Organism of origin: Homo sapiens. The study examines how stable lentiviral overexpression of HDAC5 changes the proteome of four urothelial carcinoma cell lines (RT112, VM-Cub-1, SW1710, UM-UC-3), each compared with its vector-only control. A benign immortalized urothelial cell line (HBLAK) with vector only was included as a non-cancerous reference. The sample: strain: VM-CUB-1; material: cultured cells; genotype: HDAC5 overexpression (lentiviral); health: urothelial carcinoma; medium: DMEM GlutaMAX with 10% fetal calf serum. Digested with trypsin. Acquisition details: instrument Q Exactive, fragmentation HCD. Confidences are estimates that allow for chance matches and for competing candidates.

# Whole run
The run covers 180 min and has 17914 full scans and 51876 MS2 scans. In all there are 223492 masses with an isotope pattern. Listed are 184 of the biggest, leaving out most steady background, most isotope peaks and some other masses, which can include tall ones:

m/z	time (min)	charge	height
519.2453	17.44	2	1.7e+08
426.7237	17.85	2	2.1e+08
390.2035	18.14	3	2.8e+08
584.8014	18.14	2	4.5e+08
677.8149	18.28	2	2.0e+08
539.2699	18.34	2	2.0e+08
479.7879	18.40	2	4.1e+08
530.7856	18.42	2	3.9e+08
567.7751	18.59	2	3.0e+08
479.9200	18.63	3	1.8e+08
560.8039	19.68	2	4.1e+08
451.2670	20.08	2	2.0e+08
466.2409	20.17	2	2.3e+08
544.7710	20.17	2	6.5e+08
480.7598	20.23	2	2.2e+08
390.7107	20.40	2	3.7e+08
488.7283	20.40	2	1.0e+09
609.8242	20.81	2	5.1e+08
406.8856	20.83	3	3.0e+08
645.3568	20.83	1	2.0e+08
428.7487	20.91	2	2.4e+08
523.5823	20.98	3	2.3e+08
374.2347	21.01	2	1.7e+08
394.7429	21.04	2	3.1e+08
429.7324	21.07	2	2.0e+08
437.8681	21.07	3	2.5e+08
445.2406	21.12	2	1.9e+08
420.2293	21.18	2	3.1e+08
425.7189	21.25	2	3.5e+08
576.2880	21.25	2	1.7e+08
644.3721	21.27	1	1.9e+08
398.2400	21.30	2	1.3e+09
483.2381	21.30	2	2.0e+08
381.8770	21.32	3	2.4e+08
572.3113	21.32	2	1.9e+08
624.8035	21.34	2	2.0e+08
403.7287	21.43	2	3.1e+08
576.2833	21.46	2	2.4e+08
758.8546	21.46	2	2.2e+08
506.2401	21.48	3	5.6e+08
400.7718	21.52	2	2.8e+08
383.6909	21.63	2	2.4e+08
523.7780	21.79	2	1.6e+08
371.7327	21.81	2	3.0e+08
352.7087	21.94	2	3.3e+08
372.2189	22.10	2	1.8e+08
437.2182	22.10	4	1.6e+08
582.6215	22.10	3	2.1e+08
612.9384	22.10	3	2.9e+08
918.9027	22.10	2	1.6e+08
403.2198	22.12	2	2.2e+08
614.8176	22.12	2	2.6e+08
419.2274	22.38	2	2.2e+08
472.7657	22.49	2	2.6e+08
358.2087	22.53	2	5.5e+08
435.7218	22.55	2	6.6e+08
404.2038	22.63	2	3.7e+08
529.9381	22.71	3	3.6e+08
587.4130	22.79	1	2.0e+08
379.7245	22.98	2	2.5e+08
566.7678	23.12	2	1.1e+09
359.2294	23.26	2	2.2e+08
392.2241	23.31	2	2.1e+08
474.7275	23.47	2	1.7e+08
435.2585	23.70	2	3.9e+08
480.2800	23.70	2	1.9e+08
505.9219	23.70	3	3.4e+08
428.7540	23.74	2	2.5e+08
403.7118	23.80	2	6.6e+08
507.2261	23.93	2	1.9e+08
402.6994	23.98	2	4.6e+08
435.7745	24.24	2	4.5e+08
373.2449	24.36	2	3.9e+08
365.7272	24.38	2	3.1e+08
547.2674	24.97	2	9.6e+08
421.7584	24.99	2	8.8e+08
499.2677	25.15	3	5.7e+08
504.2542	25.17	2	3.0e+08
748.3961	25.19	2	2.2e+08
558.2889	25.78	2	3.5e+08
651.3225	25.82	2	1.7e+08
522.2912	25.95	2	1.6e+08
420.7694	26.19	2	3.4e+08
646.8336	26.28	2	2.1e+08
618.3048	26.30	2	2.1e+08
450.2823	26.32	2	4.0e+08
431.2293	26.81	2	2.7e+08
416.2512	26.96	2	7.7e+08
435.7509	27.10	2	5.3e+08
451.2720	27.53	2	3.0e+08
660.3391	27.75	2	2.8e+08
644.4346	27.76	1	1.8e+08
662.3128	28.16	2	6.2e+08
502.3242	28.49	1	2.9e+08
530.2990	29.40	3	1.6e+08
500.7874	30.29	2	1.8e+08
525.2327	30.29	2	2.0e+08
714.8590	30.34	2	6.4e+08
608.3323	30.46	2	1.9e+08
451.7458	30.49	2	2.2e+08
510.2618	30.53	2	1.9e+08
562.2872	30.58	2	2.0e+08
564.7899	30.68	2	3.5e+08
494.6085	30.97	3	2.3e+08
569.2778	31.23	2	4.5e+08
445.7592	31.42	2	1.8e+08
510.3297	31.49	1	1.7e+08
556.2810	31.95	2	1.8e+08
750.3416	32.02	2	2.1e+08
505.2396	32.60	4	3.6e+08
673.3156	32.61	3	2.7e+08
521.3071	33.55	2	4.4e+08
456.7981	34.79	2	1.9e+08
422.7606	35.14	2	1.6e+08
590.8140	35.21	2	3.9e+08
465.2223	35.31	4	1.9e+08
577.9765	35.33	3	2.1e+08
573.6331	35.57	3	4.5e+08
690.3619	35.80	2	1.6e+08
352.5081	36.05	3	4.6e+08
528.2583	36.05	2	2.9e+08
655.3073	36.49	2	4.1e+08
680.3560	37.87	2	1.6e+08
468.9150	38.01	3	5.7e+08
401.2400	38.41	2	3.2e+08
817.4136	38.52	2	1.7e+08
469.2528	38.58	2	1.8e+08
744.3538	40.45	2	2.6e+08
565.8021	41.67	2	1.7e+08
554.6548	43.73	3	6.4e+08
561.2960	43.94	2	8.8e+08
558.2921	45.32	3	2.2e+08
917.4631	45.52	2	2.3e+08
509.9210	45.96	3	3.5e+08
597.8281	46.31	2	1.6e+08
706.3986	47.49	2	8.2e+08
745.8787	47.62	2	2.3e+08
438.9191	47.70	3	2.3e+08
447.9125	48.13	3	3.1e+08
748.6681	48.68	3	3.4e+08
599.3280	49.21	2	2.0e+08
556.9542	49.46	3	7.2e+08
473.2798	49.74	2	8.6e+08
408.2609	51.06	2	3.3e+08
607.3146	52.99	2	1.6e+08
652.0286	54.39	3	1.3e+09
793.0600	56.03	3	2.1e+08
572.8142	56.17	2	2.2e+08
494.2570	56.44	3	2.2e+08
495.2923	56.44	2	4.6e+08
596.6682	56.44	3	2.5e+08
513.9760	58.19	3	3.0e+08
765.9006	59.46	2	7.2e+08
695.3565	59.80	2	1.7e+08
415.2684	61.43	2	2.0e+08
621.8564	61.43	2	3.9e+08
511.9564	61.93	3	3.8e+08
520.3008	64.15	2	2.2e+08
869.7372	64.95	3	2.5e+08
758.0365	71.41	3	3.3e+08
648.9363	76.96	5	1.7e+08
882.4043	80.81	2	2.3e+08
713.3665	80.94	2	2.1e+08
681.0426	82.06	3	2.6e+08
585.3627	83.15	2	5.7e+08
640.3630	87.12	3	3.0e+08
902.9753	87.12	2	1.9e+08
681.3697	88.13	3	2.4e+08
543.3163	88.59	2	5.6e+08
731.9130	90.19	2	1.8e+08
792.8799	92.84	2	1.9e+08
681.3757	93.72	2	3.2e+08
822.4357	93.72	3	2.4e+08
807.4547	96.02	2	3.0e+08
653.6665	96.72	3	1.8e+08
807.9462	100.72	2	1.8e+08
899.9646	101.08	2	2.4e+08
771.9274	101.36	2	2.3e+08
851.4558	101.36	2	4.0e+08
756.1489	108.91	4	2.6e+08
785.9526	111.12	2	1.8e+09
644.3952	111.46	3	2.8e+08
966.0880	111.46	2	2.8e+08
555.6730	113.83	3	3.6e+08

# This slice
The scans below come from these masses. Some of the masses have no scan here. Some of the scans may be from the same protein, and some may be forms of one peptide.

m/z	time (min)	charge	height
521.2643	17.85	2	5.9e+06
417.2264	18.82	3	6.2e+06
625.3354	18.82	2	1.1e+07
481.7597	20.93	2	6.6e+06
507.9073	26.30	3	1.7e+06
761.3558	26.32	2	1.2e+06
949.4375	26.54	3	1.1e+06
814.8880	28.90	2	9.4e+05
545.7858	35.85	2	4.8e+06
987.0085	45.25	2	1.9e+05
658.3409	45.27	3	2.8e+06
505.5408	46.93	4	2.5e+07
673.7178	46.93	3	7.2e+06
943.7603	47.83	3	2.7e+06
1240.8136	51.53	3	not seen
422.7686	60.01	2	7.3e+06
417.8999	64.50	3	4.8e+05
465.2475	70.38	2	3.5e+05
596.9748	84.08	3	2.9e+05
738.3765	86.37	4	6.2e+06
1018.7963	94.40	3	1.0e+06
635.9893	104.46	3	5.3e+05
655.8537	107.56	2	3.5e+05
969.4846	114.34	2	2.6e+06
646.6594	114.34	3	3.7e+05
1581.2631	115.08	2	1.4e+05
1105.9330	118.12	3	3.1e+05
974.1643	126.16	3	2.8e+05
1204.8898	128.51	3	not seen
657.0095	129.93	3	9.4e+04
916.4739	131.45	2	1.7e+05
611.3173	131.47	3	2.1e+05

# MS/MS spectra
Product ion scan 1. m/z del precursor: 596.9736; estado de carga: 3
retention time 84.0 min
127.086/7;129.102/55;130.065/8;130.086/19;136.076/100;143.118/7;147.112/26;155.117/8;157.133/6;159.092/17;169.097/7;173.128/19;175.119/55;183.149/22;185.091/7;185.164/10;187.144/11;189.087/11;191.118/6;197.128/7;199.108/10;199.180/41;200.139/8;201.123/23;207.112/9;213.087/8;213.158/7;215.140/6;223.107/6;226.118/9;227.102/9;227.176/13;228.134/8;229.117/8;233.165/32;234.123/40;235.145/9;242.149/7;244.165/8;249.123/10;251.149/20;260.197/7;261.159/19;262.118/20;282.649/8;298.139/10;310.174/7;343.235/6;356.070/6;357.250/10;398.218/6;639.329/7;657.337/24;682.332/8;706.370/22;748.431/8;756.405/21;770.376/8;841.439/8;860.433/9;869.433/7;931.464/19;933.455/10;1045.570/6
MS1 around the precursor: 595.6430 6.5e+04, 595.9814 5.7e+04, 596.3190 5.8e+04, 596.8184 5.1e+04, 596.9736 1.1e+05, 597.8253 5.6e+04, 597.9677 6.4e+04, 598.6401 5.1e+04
Ion assignments: 147.11: y1 +K, 260.20: y2 +L, 770.38: y6, 251.15: b2 +HL, 398.22: b3 +F, 657.34: b6 +TTG, 756.41: b7 +V, 129.10: y1-H2O, 130.09: y1-NH3, 343.24: y3-CH4SO, 639.33: b6-H2O, 682.33: b12-H2O^2, 136.08: immonium Y
Hits:
1. HLFTTGVVYDTFM[+15.9949]LK at M+1 (0.99)

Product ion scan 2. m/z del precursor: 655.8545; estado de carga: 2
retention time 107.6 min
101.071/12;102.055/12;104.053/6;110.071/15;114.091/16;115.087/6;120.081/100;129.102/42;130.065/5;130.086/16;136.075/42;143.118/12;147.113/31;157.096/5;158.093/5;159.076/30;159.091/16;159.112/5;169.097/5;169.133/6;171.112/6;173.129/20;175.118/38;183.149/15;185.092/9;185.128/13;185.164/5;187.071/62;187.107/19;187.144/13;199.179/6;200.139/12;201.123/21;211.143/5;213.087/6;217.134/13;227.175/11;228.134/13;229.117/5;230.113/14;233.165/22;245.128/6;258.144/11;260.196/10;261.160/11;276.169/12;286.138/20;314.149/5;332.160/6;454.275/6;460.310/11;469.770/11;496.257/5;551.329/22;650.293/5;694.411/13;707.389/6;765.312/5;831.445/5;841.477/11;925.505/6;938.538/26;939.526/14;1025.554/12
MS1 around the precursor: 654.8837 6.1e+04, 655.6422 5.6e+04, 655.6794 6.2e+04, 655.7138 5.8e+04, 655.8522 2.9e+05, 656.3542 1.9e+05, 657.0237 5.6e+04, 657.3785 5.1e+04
Ion assignments: 147.11: y1 +K, 260.20: y2 +L, 460.31: y4 +SL, 694.41: y6 +SF, 841.48: y7 +F, 938.54: y8 +P, 469.77: y8^2, 1025.55: y9 +S, 187.07: b2 +DA, 286.14: b3 +V, 129.10: y1-H2O, 130.09: y1-NH3, 159.08: a2, 258.14: a3, 314.15: internal SPF-H2O, 332.16: internal SPF, 120.08: immonium F
Hits:
1. DAVSPFSFSLLK (0.99)

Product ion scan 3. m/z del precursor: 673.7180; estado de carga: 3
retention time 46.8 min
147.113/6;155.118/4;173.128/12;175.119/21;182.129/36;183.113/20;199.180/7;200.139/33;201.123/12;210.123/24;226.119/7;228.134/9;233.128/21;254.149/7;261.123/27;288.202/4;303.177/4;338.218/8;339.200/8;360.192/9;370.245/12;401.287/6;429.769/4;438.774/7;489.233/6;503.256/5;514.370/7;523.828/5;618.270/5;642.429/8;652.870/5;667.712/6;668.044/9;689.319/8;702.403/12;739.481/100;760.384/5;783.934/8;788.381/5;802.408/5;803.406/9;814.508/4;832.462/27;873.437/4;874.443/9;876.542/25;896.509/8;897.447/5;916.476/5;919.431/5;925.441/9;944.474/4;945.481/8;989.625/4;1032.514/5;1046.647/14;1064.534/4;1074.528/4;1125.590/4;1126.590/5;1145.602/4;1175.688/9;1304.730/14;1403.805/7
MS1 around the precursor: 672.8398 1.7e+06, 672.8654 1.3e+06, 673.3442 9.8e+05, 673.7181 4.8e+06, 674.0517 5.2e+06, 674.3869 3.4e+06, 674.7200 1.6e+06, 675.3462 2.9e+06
Ion assignments: 175.12: y1 +R, 288.20: y2 +I, 401.29: y3 +I, 514.37: y4 +I, 642.43: y5 +Q, 739.48: y6 +P, 370.25: y6^2, 876.54: y7 +H, 438.77: y7^2, 989.63: y8 +L, 1046.65: y9 +G, 523.83: y9^2, 1175.69: y10 +E, 1304.73: y11 +E, 652.87: y11^2, 1403.81: y12 +V, 702.40: y12^2, 783.93: y13^2 +Y, 832.46: y14^2 +P, 896.51: y15^2 +K, 228.13: b2 +QV, 210.12: b2-H2O, 338.22: b3-H2O, 339.20: b3-NH3, 1125.59: b10-H2O, 200.14: a2, 667.71: precursor-H2O^3, 668.04: precursor-NH3^3, 226.12: internal PQ, 233.13: internal PY-CO, 261.12: internal PY, 360.19: internal PYV, 489.23: internal PYVE, 1126.59: b10-H2O 13C
Hits:
1. QVKPYVEEGLHPQIIIR (0.99)

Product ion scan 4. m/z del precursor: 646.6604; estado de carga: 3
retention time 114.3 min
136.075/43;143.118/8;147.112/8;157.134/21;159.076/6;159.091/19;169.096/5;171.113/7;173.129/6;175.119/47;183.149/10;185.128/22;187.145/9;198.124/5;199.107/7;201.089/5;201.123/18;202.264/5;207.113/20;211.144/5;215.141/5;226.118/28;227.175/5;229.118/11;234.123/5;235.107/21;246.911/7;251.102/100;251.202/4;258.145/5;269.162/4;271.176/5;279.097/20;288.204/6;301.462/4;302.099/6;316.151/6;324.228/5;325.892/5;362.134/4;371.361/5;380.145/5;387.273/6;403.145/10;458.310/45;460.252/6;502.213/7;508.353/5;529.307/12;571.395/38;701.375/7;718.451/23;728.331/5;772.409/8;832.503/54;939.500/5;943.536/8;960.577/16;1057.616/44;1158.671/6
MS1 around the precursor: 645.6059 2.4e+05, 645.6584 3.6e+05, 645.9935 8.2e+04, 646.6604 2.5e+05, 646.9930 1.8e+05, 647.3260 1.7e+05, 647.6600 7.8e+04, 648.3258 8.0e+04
Ion assignments: 175.12: y1 +R, 288.20: y2 +L, 387.27: y3 +V, 458.31: y4 +A, 571.40: y5 +L, 718.45: y6 +F, 832.50: y7 +N, 960.58: y8 +Q, 1057.62: y9 +P, 529.31: y9^2, 1158.67: y10 +T, 279.10: b2 +DY, 380.15: b3 +T, 271.18: y2-NH3, 943.54: y8-NH3, 362.13: b3-H2O, 251.10: a2, 143.12: internal AV-CO, 157.13: internal LA-CO, 159.08: internal TG, 171.11: internal AV, 173.13: internal VT-CO, 185.13: internal LA, 198.12: internal PQ-CO, 199.11: internal TP, 201.12: internal VT, 226.12: internal PQ, 302.10: internal GED, 316.15: internal DVT, 403.15: internal TGED, 136.08: immonium Y
Hits:
1. DYTGEDVTPQNFLAVLR (0.99)

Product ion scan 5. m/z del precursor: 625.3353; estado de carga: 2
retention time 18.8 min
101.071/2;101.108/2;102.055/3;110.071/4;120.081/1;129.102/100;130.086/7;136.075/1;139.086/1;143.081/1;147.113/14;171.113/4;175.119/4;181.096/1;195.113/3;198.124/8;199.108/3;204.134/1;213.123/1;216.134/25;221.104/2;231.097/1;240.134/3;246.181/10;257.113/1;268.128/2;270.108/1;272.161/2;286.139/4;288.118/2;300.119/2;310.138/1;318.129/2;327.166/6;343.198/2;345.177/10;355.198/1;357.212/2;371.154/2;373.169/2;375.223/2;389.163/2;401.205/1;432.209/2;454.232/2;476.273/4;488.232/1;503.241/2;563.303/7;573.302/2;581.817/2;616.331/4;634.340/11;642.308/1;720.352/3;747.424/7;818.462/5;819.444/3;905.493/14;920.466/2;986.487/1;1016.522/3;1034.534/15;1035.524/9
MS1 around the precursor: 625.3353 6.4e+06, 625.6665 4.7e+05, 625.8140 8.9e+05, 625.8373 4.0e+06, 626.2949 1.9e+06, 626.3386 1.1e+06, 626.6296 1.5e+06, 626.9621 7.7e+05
Ion assignments: 147.11: y1 +K, 246.18: y2 +V, 375.22: y3 +E, 476.27: y4 +T, 563.30: y5 +S, 634.34: y6 +A, 747.42: y7 +I, 818.46: y8 +A, 905.49: y9 +S, 1034.53: y10 +E, 581.82: y11^2 +K, 216.13: b2 +SK, 345.18: b3 +E, 432.21: b4 +S, 503.24: b5 +A, 616.33: b6 +I, 129.10: y1-H2O, 130.09: y1-NH3, 357.21: y3-H2O, 1016.52: y10-H2O, 573.30: y11-NH3^2, 198.12: b2-H2O, 199.11: b2-NH3, 327.17: b3-H2O, 986.49: b10-H2O, 231.10: internal TE, 270.11: internal ESA-H2O, 272.16: internal SAI, 288.12: internal ESA, 300.12: internal STE-H2O, 318.13: internal STE, 343.20: internal SAIA, 389.16: internal ASTE, 401.21: internal ESAI, 101.11: immonium K, 102.06: immonium E
Hits:
1. SKESAIASTEVK (0.99)

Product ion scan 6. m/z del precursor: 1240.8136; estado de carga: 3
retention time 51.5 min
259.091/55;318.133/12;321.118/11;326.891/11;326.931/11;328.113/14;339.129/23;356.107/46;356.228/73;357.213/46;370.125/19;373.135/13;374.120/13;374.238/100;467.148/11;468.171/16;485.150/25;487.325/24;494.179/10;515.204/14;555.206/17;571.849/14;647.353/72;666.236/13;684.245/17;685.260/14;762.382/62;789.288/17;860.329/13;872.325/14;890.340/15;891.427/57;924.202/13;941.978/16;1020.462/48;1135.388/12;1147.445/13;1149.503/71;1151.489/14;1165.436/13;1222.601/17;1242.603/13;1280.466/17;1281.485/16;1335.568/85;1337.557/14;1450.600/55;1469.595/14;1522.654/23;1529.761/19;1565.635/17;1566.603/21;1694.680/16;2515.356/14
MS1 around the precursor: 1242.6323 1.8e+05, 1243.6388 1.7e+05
Ion assignments: 374.24: y3 +QVK, 487.33: y4 +I, 647.35: y5 +C[+57.0215], 762.38: y6 +D, 891.43: y7 +E, 1020.46: y8 +E, 1149.50: y9 +E, 1335.57: y11 +GE, 1450.60: y12 +D, 1565.64: y13 +D, 1694.68: y14 +E, 1165.44: b11, 1280.47: b12 +D, 356.23: y3-H2O, 357.21: y3-NH3, 789.29: b8-H2O, 890.34: b9-H2O, 1147.45: b11-H2O, 259.09: internal EE, 356.11: internal EED-H2O, 373.14: internal QED, 374.12: internal EED
Hits:
1. EGSTESESTQEDLEEEDEEDDGEEEEDC[+57.0215]IQVK at M+2 (0.90)

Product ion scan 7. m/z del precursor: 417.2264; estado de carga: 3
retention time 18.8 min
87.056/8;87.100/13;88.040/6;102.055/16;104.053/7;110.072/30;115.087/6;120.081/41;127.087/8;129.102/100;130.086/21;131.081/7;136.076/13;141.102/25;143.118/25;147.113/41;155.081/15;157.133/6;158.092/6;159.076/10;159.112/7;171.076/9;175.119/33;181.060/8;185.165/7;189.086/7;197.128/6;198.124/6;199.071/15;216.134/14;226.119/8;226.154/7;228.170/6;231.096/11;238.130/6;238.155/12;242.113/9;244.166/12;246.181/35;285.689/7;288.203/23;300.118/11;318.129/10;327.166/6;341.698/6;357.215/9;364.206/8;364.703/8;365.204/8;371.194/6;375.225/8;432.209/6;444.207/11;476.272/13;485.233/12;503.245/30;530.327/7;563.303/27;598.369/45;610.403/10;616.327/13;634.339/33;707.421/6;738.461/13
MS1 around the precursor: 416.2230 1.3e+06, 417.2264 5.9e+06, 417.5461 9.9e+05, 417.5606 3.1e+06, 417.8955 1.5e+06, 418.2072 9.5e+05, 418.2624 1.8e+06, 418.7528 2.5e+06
Same neutral mass as scan 5, in a different charge state and at about the same time. Recurring here: scan 5's b5, b6, y1, y2, y3, y4, y5 and y6.
Ion assignments: 147.11: y1 +K, 246.18: y2 +V, 375.23: y3 +E, 476.27: y4 +T, 563.30: y5 +S, 634.34: y6 +A, 216.13: b2 +SK, 432.21: b4 +ES, 503.25: b5 +A, 616.33: b6 +I, 129.10: y1-H2O, 130.09: y1-NH3, 228.17: y2-H2O, 357.22: y3-H2O, 198.12: b2-H2O, 327.17: b3-H2O, 485.23: b5-H2O, 300.12: internal STE-H2O, 318.13: internal STE, 102.06: immonium E
Hits:
1. SKESAIASTEVK (0.99)

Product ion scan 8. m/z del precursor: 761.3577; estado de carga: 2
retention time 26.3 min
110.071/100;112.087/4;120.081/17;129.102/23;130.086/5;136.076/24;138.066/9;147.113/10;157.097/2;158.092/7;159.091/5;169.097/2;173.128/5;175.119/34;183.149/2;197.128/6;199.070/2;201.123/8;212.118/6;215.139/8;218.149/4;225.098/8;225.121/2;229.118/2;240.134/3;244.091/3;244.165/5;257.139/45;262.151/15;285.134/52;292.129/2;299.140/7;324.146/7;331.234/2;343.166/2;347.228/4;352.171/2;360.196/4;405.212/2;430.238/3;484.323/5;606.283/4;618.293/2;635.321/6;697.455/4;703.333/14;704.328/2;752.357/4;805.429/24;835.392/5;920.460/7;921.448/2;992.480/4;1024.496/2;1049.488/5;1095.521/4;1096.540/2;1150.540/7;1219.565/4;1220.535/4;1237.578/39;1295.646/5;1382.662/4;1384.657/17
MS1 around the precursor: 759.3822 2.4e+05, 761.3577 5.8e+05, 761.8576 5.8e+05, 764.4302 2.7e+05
Ion assignments: 175.12: y1 +R, 360.20: y3 +GQ, 635.32: y5 +FQ, 805.43: y7 +GI, 920.46: y8 +D, 1049.49: y9 +E, 1150.54: y10 +T, 1237.58: y11 +S, 1384.66: y12 +F, 285.13: b2 +HF, 158.09: y1-NH3, 343.17: y3-NH3, 618.29: y5-NH3, 1219.57: y11-H2O, 1220.54: y11-NH3, 257.14: a2, 752.36: precursor-H2O^2, 110.07: immonium H, 112.09: immonium R-NH3, 120.08: immonium F
Hits:
1. HFSTEDGIFQGQR (0.99)

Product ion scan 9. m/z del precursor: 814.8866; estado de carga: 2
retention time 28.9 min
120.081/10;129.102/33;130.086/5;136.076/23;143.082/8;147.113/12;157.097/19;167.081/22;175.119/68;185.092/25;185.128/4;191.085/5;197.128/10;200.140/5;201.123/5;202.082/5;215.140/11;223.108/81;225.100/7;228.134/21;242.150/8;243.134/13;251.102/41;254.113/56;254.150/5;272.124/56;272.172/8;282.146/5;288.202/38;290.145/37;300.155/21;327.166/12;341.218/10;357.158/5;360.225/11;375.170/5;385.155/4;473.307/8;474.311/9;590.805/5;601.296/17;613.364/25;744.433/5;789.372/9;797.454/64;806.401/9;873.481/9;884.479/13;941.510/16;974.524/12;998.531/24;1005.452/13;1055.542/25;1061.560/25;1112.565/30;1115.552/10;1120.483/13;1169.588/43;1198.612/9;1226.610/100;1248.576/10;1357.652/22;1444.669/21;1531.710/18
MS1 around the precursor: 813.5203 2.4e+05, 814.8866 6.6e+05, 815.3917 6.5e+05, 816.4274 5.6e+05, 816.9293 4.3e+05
Ion assignments: 175.12: y1 +R, 288.20: y2 +L, 613.36: y5 +PVE, 797.45: y7 +PS, 884.48: y8 +S, 941.51: y9 +G, 998.53: y10 +G, 1055.54: y11 +G, 1112.57: y12 +G, 1169.59: y13 +G, 1226.61: y14 +G, 1357.65: y15 +M, 1444.67: y16 +S, 1531.71: y17 +S, 185.09: b2 +PS, 272.12: b3 +S, 167.08: b2-H2O, 254.11: b3-H2O, 385.16: b4-H2O, 157.10: a2, 197.13: internal PV, 202.08: internal GGS, 215.14: internal EL-CO, 243.13: internal EL, 282.15: internal PSP
Hits:
1. PSSMGGGGGGSPSPVELR (0.99)

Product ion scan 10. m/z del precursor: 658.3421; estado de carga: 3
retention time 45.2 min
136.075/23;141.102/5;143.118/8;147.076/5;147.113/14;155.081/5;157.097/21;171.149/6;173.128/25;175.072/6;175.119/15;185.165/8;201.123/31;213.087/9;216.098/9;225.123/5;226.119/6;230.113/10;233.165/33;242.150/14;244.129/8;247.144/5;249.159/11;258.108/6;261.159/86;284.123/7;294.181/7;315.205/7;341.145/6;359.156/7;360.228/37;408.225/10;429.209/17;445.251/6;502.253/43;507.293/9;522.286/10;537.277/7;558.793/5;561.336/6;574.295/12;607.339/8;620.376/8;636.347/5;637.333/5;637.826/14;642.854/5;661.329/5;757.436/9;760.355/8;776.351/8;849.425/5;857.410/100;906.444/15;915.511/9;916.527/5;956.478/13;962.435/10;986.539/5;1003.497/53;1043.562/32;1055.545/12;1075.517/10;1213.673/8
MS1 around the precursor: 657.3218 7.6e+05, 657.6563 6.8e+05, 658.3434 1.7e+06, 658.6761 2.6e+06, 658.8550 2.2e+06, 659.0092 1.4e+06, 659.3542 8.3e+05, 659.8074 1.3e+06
Ion assignments: 147.11: y1 +K, 294.18: y2 +F, 408.23: y3 +N, 507.29: y4 +V, 620.38: y5 +L, 757.44: y6 +H, 915.51: y8 +SA, 986.54: y9 +A, 1043.56: y10 +G, 522.29: y10^2, 1213.67: y12 +GI, 607.34: y12^2, 642.85: y13^2 +A, 157.10: b2 +GV, 244.13: b3 +S, 226.12: b3-H2O
Hits:
1. GVSSQETAGIGASAHLVNFK (0.99)

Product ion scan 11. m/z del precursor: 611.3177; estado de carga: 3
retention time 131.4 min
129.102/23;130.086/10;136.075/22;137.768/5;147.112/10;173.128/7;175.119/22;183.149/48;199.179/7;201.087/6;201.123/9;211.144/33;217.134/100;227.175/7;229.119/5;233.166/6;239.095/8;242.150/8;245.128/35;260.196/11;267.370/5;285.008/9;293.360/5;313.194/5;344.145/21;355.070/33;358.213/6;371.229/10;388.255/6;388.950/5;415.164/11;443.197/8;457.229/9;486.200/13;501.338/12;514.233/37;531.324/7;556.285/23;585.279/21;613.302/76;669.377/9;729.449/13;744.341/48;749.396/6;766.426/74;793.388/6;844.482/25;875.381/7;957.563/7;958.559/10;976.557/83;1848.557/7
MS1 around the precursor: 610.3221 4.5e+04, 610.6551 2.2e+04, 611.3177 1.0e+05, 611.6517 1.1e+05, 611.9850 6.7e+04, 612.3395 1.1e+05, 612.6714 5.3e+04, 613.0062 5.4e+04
Ion assignments: 147.11: y1 +K, 260.20: y2 +L, 388.26: y3 +Q, 501.34: y4 +L, 729.45: y6 +DL, 844.48: y7 +D, 957.56: y8 +L, 443.20: b4, 514.23: b5 +A, 613.30: b6 +V, 744.34: b7 +M, 875.38: b8 +M, 129.10: y1-H2O, 130.09: y1-NH3, 371.23: y3-NH3, 344.15: internal LDD, 457.23: internal LDDL
Hits:
1. M[+15.9949]VVD[-18.0106]AVMMLDDLLQLK (0.85)

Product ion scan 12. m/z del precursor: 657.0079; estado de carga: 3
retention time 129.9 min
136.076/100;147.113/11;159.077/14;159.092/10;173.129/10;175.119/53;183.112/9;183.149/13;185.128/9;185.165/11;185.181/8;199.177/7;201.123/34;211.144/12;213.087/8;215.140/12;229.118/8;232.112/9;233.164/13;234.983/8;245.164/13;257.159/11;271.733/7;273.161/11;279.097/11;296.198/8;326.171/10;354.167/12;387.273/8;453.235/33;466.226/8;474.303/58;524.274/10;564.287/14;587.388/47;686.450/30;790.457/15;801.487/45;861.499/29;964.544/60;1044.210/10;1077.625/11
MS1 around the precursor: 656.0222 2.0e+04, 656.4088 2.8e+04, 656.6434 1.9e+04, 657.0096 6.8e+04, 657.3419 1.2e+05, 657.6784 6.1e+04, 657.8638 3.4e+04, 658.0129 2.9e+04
Ion assignments: 175.12: y1 +R, 387.27: y3 +IV, 474.30: y4 +S, 587.39: y5 +L, 686.45: y6 +V, 801.49: y7 +D, 964.54: y8 +Y, 1077.63: y9 +L, 159.08: b2 +SA, 257.16: y2-NH3, 173.13: internal LS-CO, 183.11: internal LS-H2O, 185.13: internal AL, 201.12: internal LS, 215.14: internal LT, 279.10: internal YD, 136.08: immonium Y
Hits:
1. SALTEMC[+57.0215]VLYDVLSIVR (0.99)

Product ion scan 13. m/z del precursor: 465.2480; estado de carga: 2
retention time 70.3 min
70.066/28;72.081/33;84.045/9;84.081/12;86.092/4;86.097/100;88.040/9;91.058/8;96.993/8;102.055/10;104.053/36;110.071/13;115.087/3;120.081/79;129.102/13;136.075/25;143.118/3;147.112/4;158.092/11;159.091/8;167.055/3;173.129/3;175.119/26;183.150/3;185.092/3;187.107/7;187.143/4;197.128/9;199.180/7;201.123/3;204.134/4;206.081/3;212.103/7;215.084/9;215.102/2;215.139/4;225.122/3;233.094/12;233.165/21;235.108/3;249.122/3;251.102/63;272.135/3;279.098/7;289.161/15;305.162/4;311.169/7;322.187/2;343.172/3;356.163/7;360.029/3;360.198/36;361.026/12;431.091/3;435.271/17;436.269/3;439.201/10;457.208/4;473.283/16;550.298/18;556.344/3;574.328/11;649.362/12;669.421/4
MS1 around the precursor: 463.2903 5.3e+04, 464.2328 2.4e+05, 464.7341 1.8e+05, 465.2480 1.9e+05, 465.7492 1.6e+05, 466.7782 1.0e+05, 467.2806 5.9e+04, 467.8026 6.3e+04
Ion assignments: 175.12: y1 +R, 289.16: y3 +GG, 360.20: y4 +A, 473.28: y5 +L, 574.33: y6 +T, 225.12: b2 +[-17.0265]-QL, 356.16: b3 +M, 457.21: b4 +T, 158.09: y1-NH3, 272.14: y3-NH3, 343.17: y4-NH3, 439.20: b4-H2O, 84.05: a1, 197.13: a2, 86.10: immonium L/I, 104.05: immonium M
Hits:
1. [-17.0265]-QLMTLAGGR (0.99)

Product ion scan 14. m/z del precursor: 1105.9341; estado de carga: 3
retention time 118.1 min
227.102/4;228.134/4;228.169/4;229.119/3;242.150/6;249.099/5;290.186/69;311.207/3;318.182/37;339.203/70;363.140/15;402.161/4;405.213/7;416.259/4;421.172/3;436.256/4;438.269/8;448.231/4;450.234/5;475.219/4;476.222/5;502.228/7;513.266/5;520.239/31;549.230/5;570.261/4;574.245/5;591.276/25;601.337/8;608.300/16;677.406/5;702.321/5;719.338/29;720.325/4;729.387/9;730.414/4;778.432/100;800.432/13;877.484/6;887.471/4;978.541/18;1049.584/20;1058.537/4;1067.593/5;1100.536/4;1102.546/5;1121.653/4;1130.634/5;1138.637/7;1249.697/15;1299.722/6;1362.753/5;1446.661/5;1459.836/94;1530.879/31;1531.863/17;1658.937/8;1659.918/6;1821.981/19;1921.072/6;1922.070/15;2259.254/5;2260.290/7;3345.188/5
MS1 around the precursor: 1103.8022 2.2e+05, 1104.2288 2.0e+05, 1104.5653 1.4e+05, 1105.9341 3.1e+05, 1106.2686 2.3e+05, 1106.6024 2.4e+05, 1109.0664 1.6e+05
Ion assignments: 416.26: y4, 778.43: y7 +PHQ, 877.48: y8 +V, 978.54: y9 +T, 1049.58: y10 +A, 1249.70: y12 +SL, 1459.84: y14 +PL, 730.41: y14^2, 1530.88: y15 +A, 1658.94: y16 +Q, 1821.98: y17 +Y, 1921.07: y18 +V, 2259.25: y21 +PLQ, 318.18: b2 +[+57.0215]-LF, 405.21: b3 +S, 520.24: b4 +D, 591.28: b5 +A, 719.34: b6 +Q, 502.23: b4-H2O, 702.32: b6-NH3, 290.19: a2, 228.13: internal QV, 242.15: internal LQ, 339.20: internal QPL, 402.16: internal SDAQ, 421.17: internal FSDA, 436.26: internal PLQP, 438.27: internal PLQV, 601.34: internal PLQVY, 729.39: internal PLQVYQ
Hits:
1. [+57.0215]-LFSDAQPLQPLQVYQAPLSLATVPHQALGR (0.75)

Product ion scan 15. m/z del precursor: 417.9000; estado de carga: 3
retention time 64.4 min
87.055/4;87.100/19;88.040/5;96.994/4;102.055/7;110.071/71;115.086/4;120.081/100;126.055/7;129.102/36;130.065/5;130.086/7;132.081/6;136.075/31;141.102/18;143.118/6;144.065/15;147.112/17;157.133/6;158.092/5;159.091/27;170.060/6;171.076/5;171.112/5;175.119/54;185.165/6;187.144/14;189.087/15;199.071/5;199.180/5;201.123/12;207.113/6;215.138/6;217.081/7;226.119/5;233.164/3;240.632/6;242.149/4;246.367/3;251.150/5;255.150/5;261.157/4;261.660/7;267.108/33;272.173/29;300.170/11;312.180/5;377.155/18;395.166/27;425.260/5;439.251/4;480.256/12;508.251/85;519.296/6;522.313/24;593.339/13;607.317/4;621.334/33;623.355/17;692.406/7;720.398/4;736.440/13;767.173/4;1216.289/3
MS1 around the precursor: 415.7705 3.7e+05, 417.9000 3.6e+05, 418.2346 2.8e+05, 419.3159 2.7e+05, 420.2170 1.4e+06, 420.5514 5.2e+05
Ion assignments: 175.12: y1 +R, 312.18: y2 +H, 425.26: y3 +L, 522.31: y4 +P, 261.66: y4^2, 623.36: y5 +T, 736.44: y6 +L, 217.08: b2 +DT, 158.09: y1-NH3, 199.07: b2-H2O, 88.04: a1, 189.09: a2, 110.07: immonium H, 159.09: immonium W
Hits:
1. DTLWLTPLHR (0.99)

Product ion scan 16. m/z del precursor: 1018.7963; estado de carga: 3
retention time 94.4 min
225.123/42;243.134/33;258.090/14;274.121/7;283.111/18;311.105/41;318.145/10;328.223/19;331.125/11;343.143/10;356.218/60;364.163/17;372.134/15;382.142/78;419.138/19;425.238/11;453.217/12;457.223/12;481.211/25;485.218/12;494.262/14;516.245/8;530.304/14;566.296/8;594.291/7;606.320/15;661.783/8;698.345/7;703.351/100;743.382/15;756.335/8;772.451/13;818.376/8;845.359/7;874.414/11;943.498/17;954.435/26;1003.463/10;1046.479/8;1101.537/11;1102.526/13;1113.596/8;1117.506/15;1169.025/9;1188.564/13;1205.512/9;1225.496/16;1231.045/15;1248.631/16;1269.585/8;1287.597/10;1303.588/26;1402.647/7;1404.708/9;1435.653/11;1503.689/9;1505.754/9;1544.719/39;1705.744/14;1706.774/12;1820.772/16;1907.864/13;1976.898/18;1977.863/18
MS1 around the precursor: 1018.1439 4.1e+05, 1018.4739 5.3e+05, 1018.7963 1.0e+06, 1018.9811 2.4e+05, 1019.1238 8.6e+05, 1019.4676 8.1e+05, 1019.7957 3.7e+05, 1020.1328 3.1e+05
Ion assignments: 606.32: y6, 743.38: y7 +H, 874.41: y8 +M, 1003.46: y9 +E, 1117.51: y10 +N, 1303.59: y11 +W, 1402.65: y12 +V, 1503.69: y13 +T, 1705.74: y15 +SD, 1820.77: y16 +D, 1976.90: y18 +GV, 1102.53: y21^2 +GGI, 1231.05: y23^2 +PC[+57.0215], 1287.60: y24^2 +L, 311.11: b2 +M[+15.9949]Y, 382.14: b3 +A, 481.21: b4 +V, 594.29: b5 +L, 318.15: b3-CH4SO, 283.11: a2, 453.22: a4, 566.30: a5, 372.13: internal PC[+57.0215]GG, 419.14: internal DSDT, 485.22: internal PC[+57.0215]GGI
Hits:
1. M[+15.9949]YAVLPC[+57.0215]GGIGVDSDTVWNEMHSSSAVR (0.99)

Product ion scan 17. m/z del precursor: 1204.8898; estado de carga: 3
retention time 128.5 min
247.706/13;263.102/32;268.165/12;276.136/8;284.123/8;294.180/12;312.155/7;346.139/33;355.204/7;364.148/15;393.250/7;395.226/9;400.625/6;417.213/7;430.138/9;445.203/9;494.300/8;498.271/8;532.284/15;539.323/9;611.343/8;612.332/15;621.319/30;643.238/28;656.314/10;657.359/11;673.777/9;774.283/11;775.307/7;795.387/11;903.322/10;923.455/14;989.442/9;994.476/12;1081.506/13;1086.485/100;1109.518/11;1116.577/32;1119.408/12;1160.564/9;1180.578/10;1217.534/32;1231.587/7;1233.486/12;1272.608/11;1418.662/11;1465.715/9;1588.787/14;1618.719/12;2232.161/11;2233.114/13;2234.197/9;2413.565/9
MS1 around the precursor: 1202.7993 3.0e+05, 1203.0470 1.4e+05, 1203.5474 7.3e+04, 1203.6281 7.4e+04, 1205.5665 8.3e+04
Ion assignments: 294.18: y2 +FK, 494.30: y4 +SL, 657.36: y5 +Y, 989.44: y8 +GC[+57.0215]D, 1086.49: y9 +P, 1217.53: y10 +M, 1618.72: y14, 263.10: b2 +FD, 364.15: b3 +T, 346.14: b3-H2O, 445.20: b4-H2O, 430.14: internal PGC[+57.0215]D
Hits:
1. FDTVEDFWALYN[+0.9840]HIQLSSNLMPGC[+57.0215]DYSLFK at M+1 (0.50)
2. FDTVEDFWALYNHIQLSSNLMPGC[+57.0215]DYSLFK at M+2 (0.20)
3. FDTVEDFWALYNHIQ[+0.9840]LSSNLMPGC[+57.0215]DYSLFK at M+1 (0.15)

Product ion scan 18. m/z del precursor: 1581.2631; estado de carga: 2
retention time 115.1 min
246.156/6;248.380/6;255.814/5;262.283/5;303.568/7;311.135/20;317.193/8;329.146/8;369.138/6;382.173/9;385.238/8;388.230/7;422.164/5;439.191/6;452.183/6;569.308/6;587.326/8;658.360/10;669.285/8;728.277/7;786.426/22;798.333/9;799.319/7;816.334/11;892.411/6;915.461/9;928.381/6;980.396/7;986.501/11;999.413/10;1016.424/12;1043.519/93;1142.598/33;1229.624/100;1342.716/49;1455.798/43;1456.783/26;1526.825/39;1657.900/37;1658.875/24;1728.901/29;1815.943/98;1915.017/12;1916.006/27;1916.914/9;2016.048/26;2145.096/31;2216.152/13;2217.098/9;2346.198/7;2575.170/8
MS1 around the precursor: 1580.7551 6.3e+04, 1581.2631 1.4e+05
Ion assignments: 246.16: y2 +AR, 317.19: y3 +A, 388.23: y4 +A, 587.33: y6 +QA, 658.36: y7 +A, 786.43: y8 +Q, 915.46: y9 +E, 986.50: y10 +A, 1043.52: y11 +G, 1142.60: y12 +V, 1229.62: y13 +S, 1342.72: y14 +L, 1455.80: y15 +L, 1526.83: y16 +A, 1657.90: y17 +M, 1728.90: y18 +A, 1815.94: y19 +S, 1915.02: y20 +V, 2016.05: y21 +T, 2145.10: y22 +E, 2216.15: y23 +A, 329.15: b3 +EAQ, 816.33: b8, 1016.42: b10 +EA, 311.14: b3-H2O, 382.17: b4-H2O, 439.19: b5-H2O, 669.29: b7-H2O, 798.33: b8-H2O, 799.32: b8-NH3, 1916.01: y20 13C
Hits:
1. EAQAGETEEAETVSAMALLSVGAEQAQAAAAR at M+1 (0.99)

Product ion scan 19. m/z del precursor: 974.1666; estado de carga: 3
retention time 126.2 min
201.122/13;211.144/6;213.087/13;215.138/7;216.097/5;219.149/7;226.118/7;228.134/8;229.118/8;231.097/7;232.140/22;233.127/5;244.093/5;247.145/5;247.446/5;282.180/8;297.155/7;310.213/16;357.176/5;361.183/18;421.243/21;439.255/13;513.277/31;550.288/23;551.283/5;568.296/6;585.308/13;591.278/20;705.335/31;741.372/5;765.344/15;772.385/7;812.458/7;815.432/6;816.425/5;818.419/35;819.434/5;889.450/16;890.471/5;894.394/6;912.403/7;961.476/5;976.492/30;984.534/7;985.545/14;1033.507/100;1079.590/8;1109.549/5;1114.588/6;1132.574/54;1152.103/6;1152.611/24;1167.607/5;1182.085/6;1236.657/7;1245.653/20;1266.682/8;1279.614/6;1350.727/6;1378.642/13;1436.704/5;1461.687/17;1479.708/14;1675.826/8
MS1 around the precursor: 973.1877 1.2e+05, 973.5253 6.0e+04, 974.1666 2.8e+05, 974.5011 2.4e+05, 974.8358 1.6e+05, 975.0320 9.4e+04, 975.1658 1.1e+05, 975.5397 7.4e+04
Ion assignments: 232.14: y2 +GR, 361.18: y3 +E, 705.34: y6 +C[+57.0215]AL, 818.42: y7 +L, 889.45: y8 +A, 976.49: y9 +S, 1033.51: y10 +G, 1132.57: y11 +V, 1245.65: y12 +I, 439.26: b4, 568.30: b5 +E, 772.39: b7 +FG, 1378.64: b12, 1479.71: b13 +T, 1675.83: b15 +PV, 421.24: b4-H2O, 550.29: b5-H2O, 1461.69: b13-H2O, 310.21: a3, 213.09: internal TE-H2O, 215.14: internal LT, 216.10: internal GSA, 231.10: internal TE
Hits:
1. E[-18.0106]LLTEFGYKGEETPVIVGSALC[+57.0215]ALEGR (0.40)
2. ELLT[-18.0106]EFGYKGEETPVIVGSALC[+57.0215]ALEGR (0.35)
3. ELLTE[-18.0106]FGYKGEETPVIVGSALC[+57.0215]ALEGR (0.10)

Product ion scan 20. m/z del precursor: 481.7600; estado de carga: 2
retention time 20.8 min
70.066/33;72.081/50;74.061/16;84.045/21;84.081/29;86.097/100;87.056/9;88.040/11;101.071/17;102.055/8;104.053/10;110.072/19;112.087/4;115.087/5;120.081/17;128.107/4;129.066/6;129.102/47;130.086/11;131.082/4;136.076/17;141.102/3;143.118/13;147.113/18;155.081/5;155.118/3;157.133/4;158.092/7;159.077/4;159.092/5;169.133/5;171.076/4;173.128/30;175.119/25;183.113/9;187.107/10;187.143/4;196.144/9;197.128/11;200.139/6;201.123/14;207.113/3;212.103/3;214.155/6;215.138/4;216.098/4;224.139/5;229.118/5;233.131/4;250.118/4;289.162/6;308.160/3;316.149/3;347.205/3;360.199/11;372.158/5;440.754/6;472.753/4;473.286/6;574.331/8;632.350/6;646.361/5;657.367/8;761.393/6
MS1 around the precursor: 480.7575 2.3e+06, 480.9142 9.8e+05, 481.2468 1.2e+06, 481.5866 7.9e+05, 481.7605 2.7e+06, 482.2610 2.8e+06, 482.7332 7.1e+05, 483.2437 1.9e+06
Against scan 13, this peptide measures about 33.02 Da heavier. Recurring here: that scan's y1, y3, y4, y5 and y6.
Ion assignments: 175.12: y1 +R, 289.16: y3 +GG, 360.20: y4 +A, 473.29: y5 +L, 574.33: y6 +T, 158.09: y1-NH3, 657.37: y7-CH4SO, 224.14: b2-H2O, 372.16: b3-NH3, 101.07: a1, 214.16: a2, 472.75: precursor-H2O^2, 74.06: immonium T, 84.05: immonium Q-NH3, 86.10: immonium L/I, 104.05: immonium M, 112.09: immonium R-NH3
Hits:
1. QLM[+15.9949]TLAGGR (0.99)

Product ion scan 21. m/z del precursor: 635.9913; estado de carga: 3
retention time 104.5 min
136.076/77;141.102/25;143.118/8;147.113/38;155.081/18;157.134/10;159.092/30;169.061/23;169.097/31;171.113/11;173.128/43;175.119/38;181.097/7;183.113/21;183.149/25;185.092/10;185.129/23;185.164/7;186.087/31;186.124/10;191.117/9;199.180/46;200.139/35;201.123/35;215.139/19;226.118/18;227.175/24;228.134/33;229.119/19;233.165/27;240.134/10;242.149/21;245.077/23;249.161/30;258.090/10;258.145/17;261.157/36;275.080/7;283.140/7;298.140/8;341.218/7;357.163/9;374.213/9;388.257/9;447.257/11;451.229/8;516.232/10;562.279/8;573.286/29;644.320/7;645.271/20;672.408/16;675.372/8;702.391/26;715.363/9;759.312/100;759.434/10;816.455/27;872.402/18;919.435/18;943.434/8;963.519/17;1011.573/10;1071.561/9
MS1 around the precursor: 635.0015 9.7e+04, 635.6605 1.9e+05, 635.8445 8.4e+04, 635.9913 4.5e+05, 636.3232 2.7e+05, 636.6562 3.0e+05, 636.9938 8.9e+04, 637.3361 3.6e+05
Ion assignments: 147.11: y1 +K, 388.26: y3 +LQ, 672.41: y7, 759.43: y8 +S, 816.46: y9 +G, 963.52: y10 +F, 645.27: b5, 759.31: b6 +N, 872.40: b7 +I, 943.43: b8 +A, 258.15: y2-NH3, 516.23: b4-H2O, 228.13: internal GGL, 341.22: internal GGLL, 159.09: immonium W
Hits:
1. M[+15.9949]WSIE[-18.0106]NIAFGSGGGLLQK (0.45)
2. M[+15.9949]WS[-18.0106]IENIAFGSGGGLLQK (0.40)

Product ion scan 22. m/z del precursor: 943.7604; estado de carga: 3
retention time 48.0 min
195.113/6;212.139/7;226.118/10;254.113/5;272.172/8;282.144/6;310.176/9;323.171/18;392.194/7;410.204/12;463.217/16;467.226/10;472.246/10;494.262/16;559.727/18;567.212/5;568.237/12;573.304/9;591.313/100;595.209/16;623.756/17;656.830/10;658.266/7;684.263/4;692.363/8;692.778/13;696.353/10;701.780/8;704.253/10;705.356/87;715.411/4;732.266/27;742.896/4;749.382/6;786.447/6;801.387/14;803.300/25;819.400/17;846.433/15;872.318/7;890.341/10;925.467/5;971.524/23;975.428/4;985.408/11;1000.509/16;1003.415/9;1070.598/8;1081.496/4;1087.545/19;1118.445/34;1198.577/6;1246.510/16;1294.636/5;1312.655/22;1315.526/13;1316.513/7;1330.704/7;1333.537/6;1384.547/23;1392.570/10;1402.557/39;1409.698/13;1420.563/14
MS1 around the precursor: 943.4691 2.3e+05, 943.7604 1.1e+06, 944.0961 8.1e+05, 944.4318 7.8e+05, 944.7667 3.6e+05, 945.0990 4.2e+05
Ion assignments: 310.18: y2 +YK, 494.26: y4 +PS, 591.31: y5 +P, 692.36: y6 +T, 749.38: y7 +G, 846.43: y8 +P, 472.25: y9^2 +P, 1000.51: y10 +G, 1087.55: y11 +S, 1312.66: y13 +PQ, 656.83: y13^2, 1409.70: y14 +P, 705.36: y14^2, 595.21: b5, 732.27: b6 +H, 803.30: b7 +A, 890.34: b8 +S, 1003.42: b9 +L, 1118.45: b10 +D, 559.73: b10^2, 1246.51: b11 +Q, 623.76: b11^2, 1333.54: b12 +S, 1420.56: b13 +S, 573.30: y5-H2O, 925.47: y9-H2O, 1198.58: y12-NH3, 1294.64: y13-H2O, 696.35: y14-H2O^2, 872.32: b8-H2O, 985.41: b9-H2O, 1315.53: b12-H2O, 1316.51: b12-NH3, 658.27: b12-H2O^2, 1402.56: b13-H2O, 701.78: b13-H2O^2, 567.21: a5, 975.43: a9, 1392.57: a13, 195.11: internal PP, 226.12: internal PQ, 282.14: internal SPP, 323.17: internal PPQ, 410.20: internal SPPQ, 467.23: internal PPQSG
Hits:
1. C[+39.9949]WGAHHASLDQSSPPQSGPPGTPPSYK (0.70)

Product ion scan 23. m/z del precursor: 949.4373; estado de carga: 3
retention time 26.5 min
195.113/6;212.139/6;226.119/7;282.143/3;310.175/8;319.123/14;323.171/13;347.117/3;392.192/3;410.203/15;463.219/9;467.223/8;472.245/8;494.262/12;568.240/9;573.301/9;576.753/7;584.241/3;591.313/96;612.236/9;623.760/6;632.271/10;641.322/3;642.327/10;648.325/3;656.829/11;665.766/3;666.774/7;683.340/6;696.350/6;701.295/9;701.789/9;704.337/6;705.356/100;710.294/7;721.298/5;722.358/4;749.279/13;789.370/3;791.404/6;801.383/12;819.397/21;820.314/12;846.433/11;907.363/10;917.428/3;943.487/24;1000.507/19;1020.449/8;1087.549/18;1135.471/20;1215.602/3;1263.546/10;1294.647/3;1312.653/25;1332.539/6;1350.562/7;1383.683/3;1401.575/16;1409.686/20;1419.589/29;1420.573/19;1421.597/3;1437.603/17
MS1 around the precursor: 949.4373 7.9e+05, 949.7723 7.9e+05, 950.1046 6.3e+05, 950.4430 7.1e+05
Ion assignments: 310.18: y2 +YK, 494.26: y4 +PS, 591.31: y5 +P, 846.43: y8 +PGT, 943.49: y9 +P, 472.25: y9^2, 1000.51: y10 +G, 1087.55: y11 +S, 1215.60: y12 +Q, 1312.65: y13 +P, 656.83: y13^2, 705.36: y14^2 +P, 347.12: b2 +C[+57.0215]W, 612.24: b5 +GAH, 907.36: b8 +HAS, 1020.45: b9 +L, 1135.47: b10 +D, 568.24: b10^2, 632.27: b11^2 +Q, 1350.56: b12 +S, 1437.60: b13 +S, 573.30: y5-H2O, 1294.65: y13-H2O, 696.35: y14-H2O^2, 623.76: b11-NH3^2, 1332.54: b12-H2O, 666.77: b12-H2O^2, 1419.59: b13-H2O, 1420.57: b13-NH3, 710.29: b13-H2O^2, 319.12: a2, 584.24: a5, 195.11: internal PP, 226.12: internal PQ, 282.14: internal SPP, 323.17: internal PPQ, 410.20: internal SPPQ, 467.22: internal PPQSG
Hits:
1. C[+57.0215]WGAHHASLDQSSPPQSGPPGTPPSYK (0.99)

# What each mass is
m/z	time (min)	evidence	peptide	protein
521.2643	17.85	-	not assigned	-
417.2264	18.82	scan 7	SKESAIASTEVK	HDAC5
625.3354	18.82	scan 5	SKESAIASTEVK	HDAC5
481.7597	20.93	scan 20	QLM[+15.9949]TLAGGR	HDAC5
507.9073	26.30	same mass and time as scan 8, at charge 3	HFSTEDGIFQGQR	WDR74
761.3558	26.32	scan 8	HFSTEDGIFQGQR	WDR74
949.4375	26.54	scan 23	C[+57.0215]WGAHHASLDQSSPPQSGPPGTPPSYK	HDAC5
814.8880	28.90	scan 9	PSSMGGGGGGSPSPVELR	HDAC5
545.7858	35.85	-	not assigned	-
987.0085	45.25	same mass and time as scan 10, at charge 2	GVSSQETAGIGASAHLVNFK	NAMPT
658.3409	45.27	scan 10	GVSSQETAGIGASAHLVNFK	NAMPT
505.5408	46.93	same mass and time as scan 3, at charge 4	QVKPYVEEGLHPQIIIR	CCT7
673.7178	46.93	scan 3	QVKPYVEEGLHPQIIIR	CCT7
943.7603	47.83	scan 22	C[+39.9949]WGAHHASLDQSSPPQSGPPGTPPSYK (uncertain)	HDAC5, if the peptide is right
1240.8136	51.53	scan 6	EGSTESESTQEDLEEEDEEDDGEEEEDC[+57.0215]IQVK at M+2	HDAC5
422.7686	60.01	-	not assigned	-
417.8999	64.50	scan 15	DTLWLTPLHR	ANKRD52
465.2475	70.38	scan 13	[-17.0265]-QLMTLAGGR	HDAC5
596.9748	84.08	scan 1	HLFTTGVVYDTFM[+15.9949]LK at M+1	HDAC5
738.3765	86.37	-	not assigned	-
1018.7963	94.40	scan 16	M[+15.9949]YAVLPC[+57.0215]GGIGVDSDTVWNEMHSSSAVR	HDAC5
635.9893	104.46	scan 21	M[+15.9949]WSIE[-18.0106]NIAFGSGGGLLQK (site uncertain)	NAMPT
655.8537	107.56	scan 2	DAVSPFSFSLLK	ANKRD52
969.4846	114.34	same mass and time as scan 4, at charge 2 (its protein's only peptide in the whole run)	DYTGEDVTPQNFLAVLR	LGMN (rests on one peptide)
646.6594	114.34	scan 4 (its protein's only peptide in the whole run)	DYTGEDVTPQNFLAVLR	LGMN (rests on one peptide)
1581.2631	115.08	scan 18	EAQAGETEEAETVSAMALLSVGAEQAQAAAAR at M+1	HDAC5
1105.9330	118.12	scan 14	[+57.0215]-LFSDAQPLQPLQVYQAPLSLATVPHQALGR (uncertain)	HDAC5, if the peptide is right
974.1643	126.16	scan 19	E[-18.0106]LLTEFGYKGEETPVIVGSALC[+57.0215]ALEGR (site uncertain)	TUFM
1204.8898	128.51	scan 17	FDTVEDFWALYN[+0.9840]HIQLSSNLMPGC[+57.0215]DYSLFK at M+1 (uncertain)	EIF4E
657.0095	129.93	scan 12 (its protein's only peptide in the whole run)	SALTEMC[+57.0215]VLYDVLSIVR	MED17 (rests on one peptide)
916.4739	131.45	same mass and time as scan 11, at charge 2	M[+15.9949]VVD[-18.0106]AVMMLDDLLQLK	CCT7
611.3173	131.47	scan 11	M[+15.9949]VVD[-18.0106]AVMMLDDLLQLK	CCT7

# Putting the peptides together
- Scans 1, 5, 6, 7, 9, 13, 16, 18, 20 and 23: 8 peptides of Histone deacetylase 5 (HDAC5, Q9UQL6). These scans cover residues 43-60, 173-184, 213-239, 574-605, 679-693, 775-802, 989-997 and 1074-1105 of its 1122 residues. Scans 14 and 22 may belong here too.
- Scans 2 and 15: 2 peptides of Serine/threonine-protein phosphatase 6 regulatory ankyrin repeat subunit C (ANKRD52, Q8NB46). These scans cover residues 71-80 and 1025-1036 of its 1076 residues.
- Scans 3 and 11: 2 peptides of T-complex protein 1 subunit eta (CCT7, Q99832). These scans cover residues 107-123 and 178-193 of its 543 residues.
- Scans 10 and 21: 2 peptides of Nicotinamide phosphoribosyltransferase (NAMPT, P43490). These scans cover residues 197-216 and 372-389 of its 491 residues.